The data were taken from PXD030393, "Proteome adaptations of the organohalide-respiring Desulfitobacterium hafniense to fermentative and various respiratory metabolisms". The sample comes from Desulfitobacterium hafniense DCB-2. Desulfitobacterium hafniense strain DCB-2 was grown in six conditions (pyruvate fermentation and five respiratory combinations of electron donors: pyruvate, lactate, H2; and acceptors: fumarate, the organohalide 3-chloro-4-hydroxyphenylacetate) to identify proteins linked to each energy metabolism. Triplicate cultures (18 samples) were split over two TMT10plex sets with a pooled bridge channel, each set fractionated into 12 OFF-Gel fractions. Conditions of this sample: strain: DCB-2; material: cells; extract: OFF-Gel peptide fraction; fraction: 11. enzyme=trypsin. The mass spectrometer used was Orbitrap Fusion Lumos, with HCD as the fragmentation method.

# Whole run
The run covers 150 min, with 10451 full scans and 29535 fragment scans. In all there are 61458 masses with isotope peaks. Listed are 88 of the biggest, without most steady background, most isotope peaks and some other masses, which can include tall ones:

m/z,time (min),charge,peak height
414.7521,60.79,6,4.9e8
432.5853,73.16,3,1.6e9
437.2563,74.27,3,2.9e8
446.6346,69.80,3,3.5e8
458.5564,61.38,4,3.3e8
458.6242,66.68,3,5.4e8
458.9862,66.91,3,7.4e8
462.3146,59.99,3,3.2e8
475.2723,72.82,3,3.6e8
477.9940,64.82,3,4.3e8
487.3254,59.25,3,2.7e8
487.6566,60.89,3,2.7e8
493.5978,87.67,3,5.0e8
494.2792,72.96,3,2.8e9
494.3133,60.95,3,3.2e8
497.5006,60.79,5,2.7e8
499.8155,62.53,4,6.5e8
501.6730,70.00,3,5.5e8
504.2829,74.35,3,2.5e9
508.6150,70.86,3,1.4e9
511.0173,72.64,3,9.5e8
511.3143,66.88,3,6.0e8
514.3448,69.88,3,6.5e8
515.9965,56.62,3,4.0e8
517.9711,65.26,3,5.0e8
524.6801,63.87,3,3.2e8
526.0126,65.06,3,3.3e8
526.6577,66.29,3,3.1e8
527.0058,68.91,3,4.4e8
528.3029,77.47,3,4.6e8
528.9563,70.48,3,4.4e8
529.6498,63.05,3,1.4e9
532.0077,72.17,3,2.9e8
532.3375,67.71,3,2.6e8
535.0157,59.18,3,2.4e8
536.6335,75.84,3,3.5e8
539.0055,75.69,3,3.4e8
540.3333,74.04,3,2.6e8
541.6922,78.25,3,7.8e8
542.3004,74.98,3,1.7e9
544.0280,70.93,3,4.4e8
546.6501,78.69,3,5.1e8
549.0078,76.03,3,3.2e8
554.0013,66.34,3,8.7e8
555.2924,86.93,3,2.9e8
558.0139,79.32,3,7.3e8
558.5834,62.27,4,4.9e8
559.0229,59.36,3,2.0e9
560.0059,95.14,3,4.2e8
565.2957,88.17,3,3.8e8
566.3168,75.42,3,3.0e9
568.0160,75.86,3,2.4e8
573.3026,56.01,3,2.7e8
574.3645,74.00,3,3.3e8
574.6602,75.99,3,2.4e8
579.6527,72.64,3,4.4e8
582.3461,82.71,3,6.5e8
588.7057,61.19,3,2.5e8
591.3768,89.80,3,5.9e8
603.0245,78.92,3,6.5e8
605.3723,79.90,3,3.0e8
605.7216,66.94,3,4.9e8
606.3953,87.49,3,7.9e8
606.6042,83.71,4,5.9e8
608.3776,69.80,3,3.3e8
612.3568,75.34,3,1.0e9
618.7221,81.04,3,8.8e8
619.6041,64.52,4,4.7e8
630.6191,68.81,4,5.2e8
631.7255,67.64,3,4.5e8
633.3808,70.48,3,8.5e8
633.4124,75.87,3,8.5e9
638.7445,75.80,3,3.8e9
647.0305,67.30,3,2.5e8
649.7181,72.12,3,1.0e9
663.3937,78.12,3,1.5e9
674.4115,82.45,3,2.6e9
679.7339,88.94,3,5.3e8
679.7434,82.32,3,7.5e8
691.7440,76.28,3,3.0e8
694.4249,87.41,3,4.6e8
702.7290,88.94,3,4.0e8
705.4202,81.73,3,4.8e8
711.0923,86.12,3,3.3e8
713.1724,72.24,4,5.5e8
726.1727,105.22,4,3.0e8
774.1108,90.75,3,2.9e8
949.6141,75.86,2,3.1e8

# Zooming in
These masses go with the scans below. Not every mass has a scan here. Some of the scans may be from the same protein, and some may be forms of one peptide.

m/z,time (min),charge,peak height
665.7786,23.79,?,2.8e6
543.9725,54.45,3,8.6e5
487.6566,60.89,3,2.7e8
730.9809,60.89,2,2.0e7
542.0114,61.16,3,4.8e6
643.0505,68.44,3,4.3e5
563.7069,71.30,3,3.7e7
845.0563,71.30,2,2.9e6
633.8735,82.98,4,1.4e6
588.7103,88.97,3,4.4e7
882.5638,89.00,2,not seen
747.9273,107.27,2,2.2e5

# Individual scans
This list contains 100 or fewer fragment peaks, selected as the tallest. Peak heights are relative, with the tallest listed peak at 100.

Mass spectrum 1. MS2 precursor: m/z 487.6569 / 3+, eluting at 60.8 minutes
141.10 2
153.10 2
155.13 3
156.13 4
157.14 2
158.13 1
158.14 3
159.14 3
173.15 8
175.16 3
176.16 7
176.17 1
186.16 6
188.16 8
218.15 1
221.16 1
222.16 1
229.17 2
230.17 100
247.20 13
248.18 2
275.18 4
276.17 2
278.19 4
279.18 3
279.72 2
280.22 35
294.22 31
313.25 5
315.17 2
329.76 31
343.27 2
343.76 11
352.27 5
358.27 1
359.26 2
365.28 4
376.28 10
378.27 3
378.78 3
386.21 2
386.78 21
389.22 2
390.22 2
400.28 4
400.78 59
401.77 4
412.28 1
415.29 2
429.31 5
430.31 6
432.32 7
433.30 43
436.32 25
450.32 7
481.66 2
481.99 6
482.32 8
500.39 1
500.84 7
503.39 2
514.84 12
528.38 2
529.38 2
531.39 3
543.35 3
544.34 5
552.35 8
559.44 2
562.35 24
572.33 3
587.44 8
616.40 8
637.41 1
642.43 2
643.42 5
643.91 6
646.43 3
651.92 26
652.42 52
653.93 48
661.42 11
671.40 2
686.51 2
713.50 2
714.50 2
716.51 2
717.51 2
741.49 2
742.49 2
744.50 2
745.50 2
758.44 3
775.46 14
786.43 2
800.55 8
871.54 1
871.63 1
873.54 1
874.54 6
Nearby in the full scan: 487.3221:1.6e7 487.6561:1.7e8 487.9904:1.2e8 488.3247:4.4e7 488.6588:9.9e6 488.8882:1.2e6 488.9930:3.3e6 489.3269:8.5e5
Proposed peptide: [+229.1629]-K[+229.1629]VNVEGK[+229.1629]
Match probability: 99%
Identified fragments: 230.17 tag ion; 294.22 b(1) 2+; 343.76 b(2) 2+; 358.27 y(1)-H2O; 359.26 y(1)-NH3; 376.28 y(1); 400.78 b(3) 2+; 415.29 y(2)-H2O; 433.30 y(2); 450.32 b(4) 2+; 481.66 prec-H2O 3+; 481.99 prec-NH3 3+; 482.32 prec-NH3 3+ iso1; 514.84 b(5) 2+; 543.35 b(6) 2+; 544.34 y(3)-H2O; 559.44 a(1); 562.35 y(3); 587.44 b(1); 661.42 y(4); 686.51 b(2); 758.44 y(5)-NH3; 775.46 y(5); 800.55 b(3); 874.54 y(6)

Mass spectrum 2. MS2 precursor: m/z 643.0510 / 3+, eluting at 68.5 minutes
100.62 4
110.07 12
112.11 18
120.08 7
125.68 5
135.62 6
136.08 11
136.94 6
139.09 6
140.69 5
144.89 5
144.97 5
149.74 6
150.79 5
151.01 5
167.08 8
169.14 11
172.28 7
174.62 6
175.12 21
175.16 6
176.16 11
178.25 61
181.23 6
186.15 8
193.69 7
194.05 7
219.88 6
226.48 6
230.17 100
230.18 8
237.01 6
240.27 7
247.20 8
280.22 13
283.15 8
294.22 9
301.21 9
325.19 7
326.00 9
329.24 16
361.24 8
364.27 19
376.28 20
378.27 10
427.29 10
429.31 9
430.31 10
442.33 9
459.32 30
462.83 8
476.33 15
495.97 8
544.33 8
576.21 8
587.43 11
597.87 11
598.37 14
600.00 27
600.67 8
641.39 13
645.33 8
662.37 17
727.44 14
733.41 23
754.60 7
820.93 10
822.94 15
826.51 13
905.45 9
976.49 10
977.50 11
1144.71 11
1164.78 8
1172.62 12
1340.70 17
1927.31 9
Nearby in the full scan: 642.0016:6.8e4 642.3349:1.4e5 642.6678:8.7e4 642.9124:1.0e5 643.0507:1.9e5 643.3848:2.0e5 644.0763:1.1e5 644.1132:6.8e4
Proposed peptide: [+229.1629]-K[+229.1629]PAPVAGDAPVGAYR
Match probability: 99%
Identified fragments: 136.08 imm Y; 175.12 y(1); 230.17 tag ion; 294.22 b(1) 2+; 378.27 b(3) 2+; 476.33 b(5) 2+; 587.43 b(1); 597.87 b(8) 2+; 598.37 b(8) 2+ iso1; 662.37 y(6); 733.41 y(7); 905.45 y(9); 976.49 y(10); 977.50 y(10) iso1; 1172.62 y(12); 1340.70 y(14)

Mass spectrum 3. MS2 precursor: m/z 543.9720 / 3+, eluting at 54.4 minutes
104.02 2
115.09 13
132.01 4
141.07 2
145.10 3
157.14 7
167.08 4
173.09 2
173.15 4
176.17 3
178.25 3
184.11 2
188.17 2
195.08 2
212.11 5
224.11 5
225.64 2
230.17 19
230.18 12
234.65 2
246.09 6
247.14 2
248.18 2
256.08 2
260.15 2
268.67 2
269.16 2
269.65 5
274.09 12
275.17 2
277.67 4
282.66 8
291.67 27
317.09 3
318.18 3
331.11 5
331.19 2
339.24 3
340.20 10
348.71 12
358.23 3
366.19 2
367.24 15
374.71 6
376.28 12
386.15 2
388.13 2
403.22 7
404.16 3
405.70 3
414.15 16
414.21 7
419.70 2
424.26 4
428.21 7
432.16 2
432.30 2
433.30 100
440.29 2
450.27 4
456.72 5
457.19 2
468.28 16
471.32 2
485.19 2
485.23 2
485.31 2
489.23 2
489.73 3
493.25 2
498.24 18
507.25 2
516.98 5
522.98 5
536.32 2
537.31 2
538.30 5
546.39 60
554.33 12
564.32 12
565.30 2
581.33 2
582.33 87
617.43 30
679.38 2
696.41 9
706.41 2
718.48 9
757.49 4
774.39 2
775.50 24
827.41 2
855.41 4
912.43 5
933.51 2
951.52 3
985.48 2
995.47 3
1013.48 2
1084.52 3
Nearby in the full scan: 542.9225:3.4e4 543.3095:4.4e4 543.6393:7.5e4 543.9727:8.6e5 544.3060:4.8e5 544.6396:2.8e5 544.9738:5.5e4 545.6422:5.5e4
Proposed peptide: [+229.1629]-HTNP[+15.9949]C[+57.0215]GTALGK[+229.1629]
Match probability: 75%
Identified fragments: 145.10 TA-CO internal; 173.09 TA internal; 225.64 b(2)-H2O 2+; 230.17 tag ion; 234.65 b(2) 2+; 246.09 P[+15.9949]C[+57.0215]-CO internal; 274.09 P[+15.9949]C[+57.0215] internal; 282.66 b(3)-H2O 2+; 291.67 b(3) 2+; 331.11 P[+15.9949]C[+57.0215]G internal; 339.24 a(1); 367.24 b(1); 376.28 y(1); 388.13 NP[+15.9949]C[+57.0215] internal; 419.70 b(5)-NH3 2+; 428.21 b(5) 2+; 432.16 P[+15.9949]C[+57.0215]GT internal; 433.30 y(2); 440.29 a(2); 450.27 b(2)-H2O; 456.72 b(6) 2+; 468.28 b(2); 498.24 b(7)-H2O 2+; 507.25 b(7) 2+; 538.30 prec-NH3 3+; 546.39 y(3); 554.33 a(3); 564.32 b(3)-H2O; 565.30 b(3)-NH3; 582.33 b(3); 617.43 y(4); 718.48 y(5); 757.49 y(6)-H2O; 775.50 y(6); 827.41 a(5); 855.41 b(5); 912.43 b(6); 985.48 a(7); 995.47 b(7)-H2O; 1013.48 b(7); 1084.52 b(8)

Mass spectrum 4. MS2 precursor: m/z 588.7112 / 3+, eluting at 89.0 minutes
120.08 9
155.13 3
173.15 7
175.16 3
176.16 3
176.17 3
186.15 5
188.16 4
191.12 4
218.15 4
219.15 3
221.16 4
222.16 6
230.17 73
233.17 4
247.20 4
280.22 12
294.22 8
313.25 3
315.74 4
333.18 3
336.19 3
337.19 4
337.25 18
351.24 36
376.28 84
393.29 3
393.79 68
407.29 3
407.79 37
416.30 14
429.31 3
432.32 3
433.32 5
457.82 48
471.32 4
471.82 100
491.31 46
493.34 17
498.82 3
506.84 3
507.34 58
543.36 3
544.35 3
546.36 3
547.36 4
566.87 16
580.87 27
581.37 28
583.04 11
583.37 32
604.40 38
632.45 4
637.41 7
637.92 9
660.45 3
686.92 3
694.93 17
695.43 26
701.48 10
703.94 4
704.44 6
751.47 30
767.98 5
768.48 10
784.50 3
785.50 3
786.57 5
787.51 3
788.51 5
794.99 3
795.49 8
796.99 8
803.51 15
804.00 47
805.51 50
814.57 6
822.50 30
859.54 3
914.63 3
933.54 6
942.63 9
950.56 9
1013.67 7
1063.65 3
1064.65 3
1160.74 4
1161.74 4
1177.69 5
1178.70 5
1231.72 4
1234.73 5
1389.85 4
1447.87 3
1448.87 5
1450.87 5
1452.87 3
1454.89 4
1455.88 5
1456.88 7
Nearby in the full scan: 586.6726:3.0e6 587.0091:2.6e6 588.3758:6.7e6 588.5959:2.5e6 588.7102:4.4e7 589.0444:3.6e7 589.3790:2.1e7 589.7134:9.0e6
Proposed peptide: [+229.1629]-K[+229.1629]NLQAFLDK[+229.1629]
Match probability: 99%
Identified fragments: 120.08 imm F; 230.17 tag ion; 294.22 b(1) 2+; 351.24 b(2) 2+; 376.28 y(1); 407.79 b(3) 2+; 471.82 b(4) 2+; 491.31 y(2); 498.82 b(5)-NH3 2+; 507.34 b(5) 2+; 580.87 b(6) 2+; 581.37 b(6) 2+ iso1; 583.04 prec-NH3 3+; 604.40 y(3); 637.41 b(7) 2+; 637.92 b(7) 2+ iso1; 694.93 b(8) 2+; 695.43 b(8) 2+ iso1; 701.48 b(2); 751.47 y(4); 786.57 a(3); 814.57 b(3); 822.50 y(5); 914.63 a(4); 933.54 y(6)-NH3; 942.63 b(4); 950.56 y(6); 1013.67 b(5); 1063.65 y(7); 1064.65 y(7) iso1; 1160.74 b(6); 1161.74 b(6) iso1; 1177.69 y(8); 1178.70 y(8) iso1

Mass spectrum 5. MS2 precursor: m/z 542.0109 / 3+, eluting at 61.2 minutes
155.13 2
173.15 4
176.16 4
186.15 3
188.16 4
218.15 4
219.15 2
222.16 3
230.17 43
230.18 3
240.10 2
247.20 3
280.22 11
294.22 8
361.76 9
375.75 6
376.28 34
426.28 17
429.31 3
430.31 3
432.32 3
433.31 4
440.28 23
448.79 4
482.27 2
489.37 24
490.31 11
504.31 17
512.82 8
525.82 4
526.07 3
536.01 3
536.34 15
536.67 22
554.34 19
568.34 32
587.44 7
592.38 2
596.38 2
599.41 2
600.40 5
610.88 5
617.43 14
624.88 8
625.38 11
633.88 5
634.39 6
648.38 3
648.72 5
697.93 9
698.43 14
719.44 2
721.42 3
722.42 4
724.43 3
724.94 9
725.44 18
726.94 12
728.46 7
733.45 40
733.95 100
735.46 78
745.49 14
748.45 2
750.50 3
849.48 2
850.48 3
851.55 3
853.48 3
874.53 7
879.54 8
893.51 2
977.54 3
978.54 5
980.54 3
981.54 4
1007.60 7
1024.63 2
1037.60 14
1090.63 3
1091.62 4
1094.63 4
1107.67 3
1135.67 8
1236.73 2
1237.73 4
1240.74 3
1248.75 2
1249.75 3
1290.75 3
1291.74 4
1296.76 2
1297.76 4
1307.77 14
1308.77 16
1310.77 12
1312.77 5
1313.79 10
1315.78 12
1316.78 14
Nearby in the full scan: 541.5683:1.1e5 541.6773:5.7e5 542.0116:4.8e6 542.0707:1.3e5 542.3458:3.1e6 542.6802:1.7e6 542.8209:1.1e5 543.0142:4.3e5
Proposed peptide: [+229.1629]-K[+229.1629]YEQQIK[+229.1629]
Match probability: 99%
Identified fragments: 230.17 tag ion; 294.22 b(1) 2+; 375.75 b(2) 2+; 376.28 y(1); 440.28 b(3) 2+; 489.37 y(2); 504.31 b(4) 2+; 536.01 prec-H2O 3+; 536.34 prec-NH3 3+; 536.67 prec-NH3 3+ iso1; 568.34 b(5) 2+; 587.44 b(1); 599.41 y(3)-H2O; 600.40 y(3)-NH3; 617.43 y(3); 624.88 b(6) 2+; 625.38 b(6) 2+ iso1; 728.46 y(4)-NH3; 745.49 y(4); 750.50 b(2); 851.55 a(3); 874.53 y(5); 879.54 b(3); 1007.60 b(4); 1037.60 y(6); 1107.67 a(5); 1135.67 b(5); 1248.75 b(6); 1249.75 b(6) iso1

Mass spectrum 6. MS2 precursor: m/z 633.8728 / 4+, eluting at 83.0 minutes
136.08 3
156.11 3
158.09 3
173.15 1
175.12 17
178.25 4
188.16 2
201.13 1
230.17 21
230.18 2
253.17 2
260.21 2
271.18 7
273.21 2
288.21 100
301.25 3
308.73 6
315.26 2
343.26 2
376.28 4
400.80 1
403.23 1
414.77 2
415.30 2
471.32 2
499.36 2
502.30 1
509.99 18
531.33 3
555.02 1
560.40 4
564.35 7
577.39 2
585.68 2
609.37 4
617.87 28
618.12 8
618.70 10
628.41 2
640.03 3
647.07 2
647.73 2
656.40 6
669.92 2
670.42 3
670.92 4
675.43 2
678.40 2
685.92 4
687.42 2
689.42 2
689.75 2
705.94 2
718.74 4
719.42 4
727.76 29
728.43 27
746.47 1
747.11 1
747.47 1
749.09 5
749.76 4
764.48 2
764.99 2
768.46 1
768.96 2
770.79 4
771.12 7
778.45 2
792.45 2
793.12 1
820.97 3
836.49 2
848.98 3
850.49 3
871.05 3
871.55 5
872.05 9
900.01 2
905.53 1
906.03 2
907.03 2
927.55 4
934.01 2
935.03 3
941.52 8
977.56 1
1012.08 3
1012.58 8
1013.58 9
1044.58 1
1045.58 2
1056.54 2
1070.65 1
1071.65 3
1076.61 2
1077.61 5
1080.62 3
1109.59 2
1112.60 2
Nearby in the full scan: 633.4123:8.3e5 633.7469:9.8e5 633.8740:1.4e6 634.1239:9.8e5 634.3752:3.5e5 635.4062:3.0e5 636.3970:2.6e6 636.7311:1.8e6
Proposed peptide: [+229.1629]-M[+15.9949]K[+229.1629]GTINK[+229.1629]DYYIVDLR
Match probability: 95%
Identified fragments: 136.08 imm Y; 158.09 y(1)-NH3; 175.12 y(1); 230.17 tag ion; 271.18 y(2)-NH3; 288.21 y(2); 403.23 y(3); 502.30 y(4); 531.33 b(8) 3+; 585.68 b(9) 3+; 617.87 prec-CH4SO 4+; 618.12 prec-CH4SO 4+ iso1; 640.03 b(10) 3+; 719.42 y(14) 3+; 749.09 b(13) 3+; 778.45 y(6); 820.97 y(11) 2+; 900.01 y(13) 2+; 941.52 y(7); 1056.54 y(8)

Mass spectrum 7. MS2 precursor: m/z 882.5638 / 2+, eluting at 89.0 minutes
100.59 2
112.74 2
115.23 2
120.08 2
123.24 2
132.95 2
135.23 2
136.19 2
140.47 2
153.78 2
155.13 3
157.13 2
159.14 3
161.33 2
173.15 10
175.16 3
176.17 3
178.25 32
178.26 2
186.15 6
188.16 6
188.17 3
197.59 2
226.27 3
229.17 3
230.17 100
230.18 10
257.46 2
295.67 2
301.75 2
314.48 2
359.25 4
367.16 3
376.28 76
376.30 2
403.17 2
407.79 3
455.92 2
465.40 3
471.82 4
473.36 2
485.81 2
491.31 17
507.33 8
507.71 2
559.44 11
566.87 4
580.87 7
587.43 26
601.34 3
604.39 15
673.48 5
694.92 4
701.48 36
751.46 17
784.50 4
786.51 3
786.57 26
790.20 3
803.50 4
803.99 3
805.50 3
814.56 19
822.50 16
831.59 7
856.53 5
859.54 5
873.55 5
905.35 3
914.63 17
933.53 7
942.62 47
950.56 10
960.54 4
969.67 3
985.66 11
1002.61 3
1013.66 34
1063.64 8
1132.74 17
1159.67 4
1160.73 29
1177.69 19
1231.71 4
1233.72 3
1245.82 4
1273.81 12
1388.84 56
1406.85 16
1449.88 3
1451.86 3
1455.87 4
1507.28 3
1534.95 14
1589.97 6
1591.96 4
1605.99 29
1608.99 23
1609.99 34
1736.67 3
The same neutral mass as scan 4, at another charge and at about the same time. Recurring here: that scan's y(1), y(2), y(3), y(4), y(5), y(6), y(7) and y(8).
Proposed peptide: [+229.1629]-K[+229.1629]NLQAFLDK[+229.1629]
Match probability: 99%
Identified fragments: 120.08 imm F; 230.17 tag ion; 359.25 y(1)-NH3; 376.28 y(1); 471.82 b(4) 2+; 491.31 y(2); 507.33 b(5) 2+; 559.44 a(1); 580.87 b(6) 2+; 587.43 b(1); 604.39 y(3); 673.48 a(2); 694.92 b(8) 2+; 701.48 b(2); 751.46 y(4); 786.57 a(3); 814.56 b(3); 822.50 y(5); 873.55 prec-H2O 2+; 914.63 a(4); 933.53 y(6)-NH3; 942.62 b(4); 950.56 y(6); 985.66 a(5); 1013.66 b(5); 1063.64 y(7); 1132.74 a(6); 1159.67 y(8)-H2O; 1160.73 b(6); 1177.69 y(8); 1245.82 a(7); 1273.81 b(7); 1388.84 b(8)

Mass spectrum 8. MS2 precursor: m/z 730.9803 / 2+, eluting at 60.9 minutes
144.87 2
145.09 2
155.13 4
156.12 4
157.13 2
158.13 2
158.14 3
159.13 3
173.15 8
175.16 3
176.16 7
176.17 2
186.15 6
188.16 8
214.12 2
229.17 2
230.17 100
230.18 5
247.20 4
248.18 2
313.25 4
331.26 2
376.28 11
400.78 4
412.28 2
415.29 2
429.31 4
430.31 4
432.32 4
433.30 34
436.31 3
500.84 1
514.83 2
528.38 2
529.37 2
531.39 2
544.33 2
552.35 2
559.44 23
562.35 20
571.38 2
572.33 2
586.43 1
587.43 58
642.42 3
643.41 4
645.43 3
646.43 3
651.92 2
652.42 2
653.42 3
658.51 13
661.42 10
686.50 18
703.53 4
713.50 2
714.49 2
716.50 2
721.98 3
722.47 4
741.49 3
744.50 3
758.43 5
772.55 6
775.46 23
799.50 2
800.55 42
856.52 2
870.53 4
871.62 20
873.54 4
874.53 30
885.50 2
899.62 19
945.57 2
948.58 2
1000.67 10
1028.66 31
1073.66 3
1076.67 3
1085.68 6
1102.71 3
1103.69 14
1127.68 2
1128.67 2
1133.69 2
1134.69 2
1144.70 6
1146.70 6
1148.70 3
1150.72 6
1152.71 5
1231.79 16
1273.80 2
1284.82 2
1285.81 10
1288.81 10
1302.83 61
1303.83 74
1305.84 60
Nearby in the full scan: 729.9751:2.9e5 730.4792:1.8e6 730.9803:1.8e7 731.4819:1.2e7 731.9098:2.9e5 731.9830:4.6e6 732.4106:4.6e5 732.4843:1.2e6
Same neutral mass as scan 1, at another charge and at about the same time. Recurring here: scan 1's b(3), b(5) 2+, y(1), y(2), y(3), y(4), y(5) and y(6).
Proposed peptide: [+229.1629]-K[+229.1629]VNVEGK[+229.1629]
Match probability: 98%
Identified fragments: 230.17 tag ion; 376.28 y(1); 415.29 y(2)-H2O; 433.30 y(2); 514.83 b(5) 2+; 544.33 y(3)-H2O; 559.44 a(1); 562.35 y(3); 587.43 b(1); 658.51 a(2); 661.42 y(4); 686.50 b(2); 721.98 prec-H2O 2+; 722.47 prec-NH3 2+; 758.43 y(5)-NH3; 772.55 a(3); 775.46 y(5); 800.55 b(3); 856.52 y(6)-H2O; 871.62 a(4); 874.53 y(6); 899.62 b(4); 1000.67 a(5); 1028.66 b(5); 1085.68 b(6)

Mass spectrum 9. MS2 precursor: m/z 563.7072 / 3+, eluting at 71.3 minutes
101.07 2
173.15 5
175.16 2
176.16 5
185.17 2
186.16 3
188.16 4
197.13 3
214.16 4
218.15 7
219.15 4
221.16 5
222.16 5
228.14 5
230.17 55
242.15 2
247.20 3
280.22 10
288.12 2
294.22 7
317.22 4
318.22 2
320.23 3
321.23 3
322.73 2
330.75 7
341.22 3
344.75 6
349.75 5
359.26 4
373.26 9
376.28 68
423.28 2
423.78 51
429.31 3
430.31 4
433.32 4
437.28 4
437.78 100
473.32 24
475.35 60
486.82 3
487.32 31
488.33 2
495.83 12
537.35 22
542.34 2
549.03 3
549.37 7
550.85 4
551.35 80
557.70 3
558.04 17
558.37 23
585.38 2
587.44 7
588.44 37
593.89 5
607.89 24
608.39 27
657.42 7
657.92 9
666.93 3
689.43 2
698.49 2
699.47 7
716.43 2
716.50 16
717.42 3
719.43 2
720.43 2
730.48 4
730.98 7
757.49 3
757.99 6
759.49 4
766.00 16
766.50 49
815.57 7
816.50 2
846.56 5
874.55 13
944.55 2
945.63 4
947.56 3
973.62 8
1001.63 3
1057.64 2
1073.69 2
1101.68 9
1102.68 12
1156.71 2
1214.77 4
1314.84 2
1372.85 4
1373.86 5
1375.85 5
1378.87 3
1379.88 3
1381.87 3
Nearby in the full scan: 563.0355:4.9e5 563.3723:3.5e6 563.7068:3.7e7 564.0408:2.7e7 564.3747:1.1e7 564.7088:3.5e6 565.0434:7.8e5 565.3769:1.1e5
Proposed peptide: [+229.1629]-K[+229.1629]TGEVQLVK[+229.1629]
Match probability: 99%
Identified fragments: 101.07 imm Q; 214.16 QL-CO internal; 228.14 VQ internal; 230.17 tag ion; 242.15 QL internal; 288.12 TGE internal; 294.22 b(1) 2+; 341.22 VQL internal; 344.75 b(2) 2+; 359.26 y(1)-NH3; 373.26 b(3) 2+; 376.28 y(1); 437.78 b(4) 2+; 475.35 y(2); 487.32 b(5) 2+; 542.34 b(6)-H2O 2+; 551.35 b(6) 2+; 557.70 prec-H2O 3+; 558.04 prec-NH3 3+; 558.37 prec-NH3 3+ iso1; 587.44 b(1); 588.44 y(3); 607.89 b(7) 2+; 608.39 b(7) 2+ iso1; 657.42 b(8) 2+; 657.92 b(8) 2+ iso1; 698.49 y(4)-H2O; 699.47 y(4)-NH3; 716.50 y(4); 815.57 y(5); 846.56 a(4); 874.55 b(4); 945.63 a(5); 973.62 b(5); 1001.63 y(7); 1073.69 a(6); 1101.68 b(6); 1102.68 y(8); 1214.77 b(7)

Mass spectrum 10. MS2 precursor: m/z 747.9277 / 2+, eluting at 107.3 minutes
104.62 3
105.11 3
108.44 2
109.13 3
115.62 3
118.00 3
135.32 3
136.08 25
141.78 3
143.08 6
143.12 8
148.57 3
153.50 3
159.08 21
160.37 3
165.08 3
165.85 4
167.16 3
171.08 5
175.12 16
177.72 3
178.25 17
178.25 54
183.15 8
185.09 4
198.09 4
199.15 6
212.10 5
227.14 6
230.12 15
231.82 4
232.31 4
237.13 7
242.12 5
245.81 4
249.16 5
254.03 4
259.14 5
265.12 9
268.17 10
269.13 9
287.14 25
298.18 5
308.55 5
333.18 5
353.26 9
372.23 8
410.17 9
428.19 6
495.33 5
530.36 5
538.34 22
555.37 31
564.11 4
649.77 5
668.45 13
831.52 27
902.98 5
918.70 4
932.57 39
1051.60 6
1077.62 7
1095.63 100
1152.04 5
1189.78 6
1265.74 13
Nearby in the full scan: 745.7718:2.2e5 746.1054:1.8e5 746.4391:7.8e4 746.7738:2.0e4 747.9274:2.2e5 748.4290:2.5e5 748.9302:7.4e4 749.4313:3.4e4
Proposed peptide: SAAGIYTYLPLGLR
Match probability: 99%
Identified fragments: 136.08 imm Y; 143.08 AA internal; 159.08 b(2); 175.12 y(1); 212.10 b(3)-H2O; 230.12 b(3); 237.13 YT-CO internal; 259.14 a(4); 265.12 YT internal; 268.17 PLG internal; 269.13 b(4)-H2O; 287.14 b(4); 410.17 YTY-H2O internal; 428.19 YTY internal; 538.34 y(5)-NH3; 555.37 y(5); 668.45 y(6); 831.52 y(7); 932.57 y(8); 1077.62 y(9)-H2O; 1095.63 y(9); 1265.74 y(11)

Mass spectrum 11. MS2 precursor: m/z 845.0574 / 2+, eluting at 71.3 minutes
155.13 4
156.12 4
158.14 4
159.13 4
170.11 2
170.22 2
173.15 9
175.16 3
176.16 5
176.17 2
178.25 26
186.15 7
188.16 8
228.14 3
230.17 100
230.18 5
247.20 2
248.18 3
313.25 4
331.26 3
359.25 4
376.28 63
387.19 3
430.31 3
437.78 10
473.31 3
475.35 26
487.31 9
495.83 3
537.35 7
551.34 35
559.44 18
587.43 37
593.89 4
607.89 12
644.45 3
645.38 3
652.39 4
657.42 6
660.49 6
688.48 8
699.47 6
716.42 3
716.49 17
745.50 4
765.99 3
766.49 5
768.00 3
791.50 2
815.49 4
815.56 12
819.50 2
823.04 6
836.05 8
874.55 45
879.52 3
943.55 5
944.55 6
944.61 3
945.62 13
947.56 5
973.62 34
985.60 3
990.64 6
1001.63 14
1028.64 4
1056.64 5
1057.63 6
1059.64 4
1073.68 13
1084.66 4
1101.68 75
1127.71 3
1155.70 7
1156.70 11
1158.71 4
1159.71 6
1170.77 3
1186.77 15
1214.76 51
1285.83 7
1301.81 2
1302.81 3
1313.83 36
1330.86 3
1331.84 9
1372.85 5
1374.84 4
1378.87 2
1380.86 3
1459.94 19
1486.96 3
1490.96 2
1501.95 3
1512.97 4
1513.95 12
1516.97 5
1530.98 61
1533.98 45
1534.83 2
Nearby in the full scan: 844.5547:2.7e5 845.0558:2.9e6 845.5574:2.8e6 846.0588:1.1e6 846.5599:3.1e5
The same neutral mass as scan 9, at another charge and at about the same time. Recurring here: scan 9's b(7), b(7) 2+, b(8) 2+, y(1), y(2), y(4), y(5) and y(7).
Proposed peptide: [+229.1629]-K[+229.1629]TGEVQLVK[+229.1629]
Match probability: 99%
Identified fragments: 228.14 VQ internal; 230.17 tag ion; 359.25 y(1)-NH3; 376.28 y(1); 387.19 TGEV internal; 437.78 b(4) 2+; 475.35 y(2); 487.31 b(5) 2+; 551.34 b(6) 2+; 559.44 a(1); 587.43 b(1); 607.89 b(7) 2+; 657.42 b(8) 2+; 660.49 a(2); 688.48 b(2); 699.47 y(4)-NH3; 716.49 y(4); 745.50 b(3); 815.56 y(5); 836.05 prec-H2O 2+; 874.55 b(4); 944.61 y(6); 945.62 a(5); 973.62 b(5); 1001.63 y(7); 1073.68 a(6); 1084.66 y(8)-H2O; 1101.68 b(6); 1186.77 a(7); 1214.76 b(7); 1285.83 a(8); 1313.83 b(8)

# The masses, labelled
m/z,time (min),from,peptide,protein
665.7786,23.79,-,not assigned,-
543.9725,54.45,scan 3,[+229.1629]-HTNP[+15.9949]C[+57.0215]GTALGK[+229.1629] (uncertain),"purH, if the peptide is right"
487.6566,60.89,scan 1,[+229.1629]-K[+229.1629]VNVEGK[+229.1629],spoVG
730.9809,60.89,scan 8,[+229.1629]-K[+229.1629]VNVEGK[+229.1629],spoVG
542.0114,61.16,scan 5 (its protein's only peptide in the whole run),[+229.1629]-K[+229.1629]YEQQIK[+229.1629],Binding-protein-dependent transport systems inner membrane component (B8FZY1) (rests on one peptide)
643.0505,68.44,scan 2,[+229.1629]-K[+229.1629]PAPVAGDAPVGAYR,proS
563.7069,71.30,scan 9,[+229.1629]-K[+229.1629]TGEVQLVK[+229.1629],proS
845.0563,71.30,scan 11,[+229.1629]-K[+229.1629]TGEVQLVK[+229.1629],proS
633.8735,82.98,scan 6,[+229.1629]-M[+15.9949]K[+229.1629]GTINK[+229.1629]DYYIVDLR,Rhodanese domain protein (B8FP40)
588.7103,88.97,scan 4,[+229.1629]-K[+229.1629]NLQAFLDK[+229.1629],Rhodanese domain protein (B8FP40)
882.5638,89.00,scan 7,[+229.1629]-K[+229.1629]NLQAFLDK[+229.1629],Rhodanese domain protein (B8FP40)
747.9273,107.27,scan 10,SAAGIYTYLPLGLR,proS

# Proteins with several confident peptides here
- Scans 2, 9, 10 and 11: 3 peptides of Proline--tRNA ligase (proS, B8FR28). These scans cover residues 35-48, 240-254 and 548-556 of its 575 residues.
- Scans 4, 6 and 7: 2 peptides of Rhodanese domain protein (Dhaf_1513, B8FP40). These scans cover residues 78-92 and 148-156 of its 298 residues.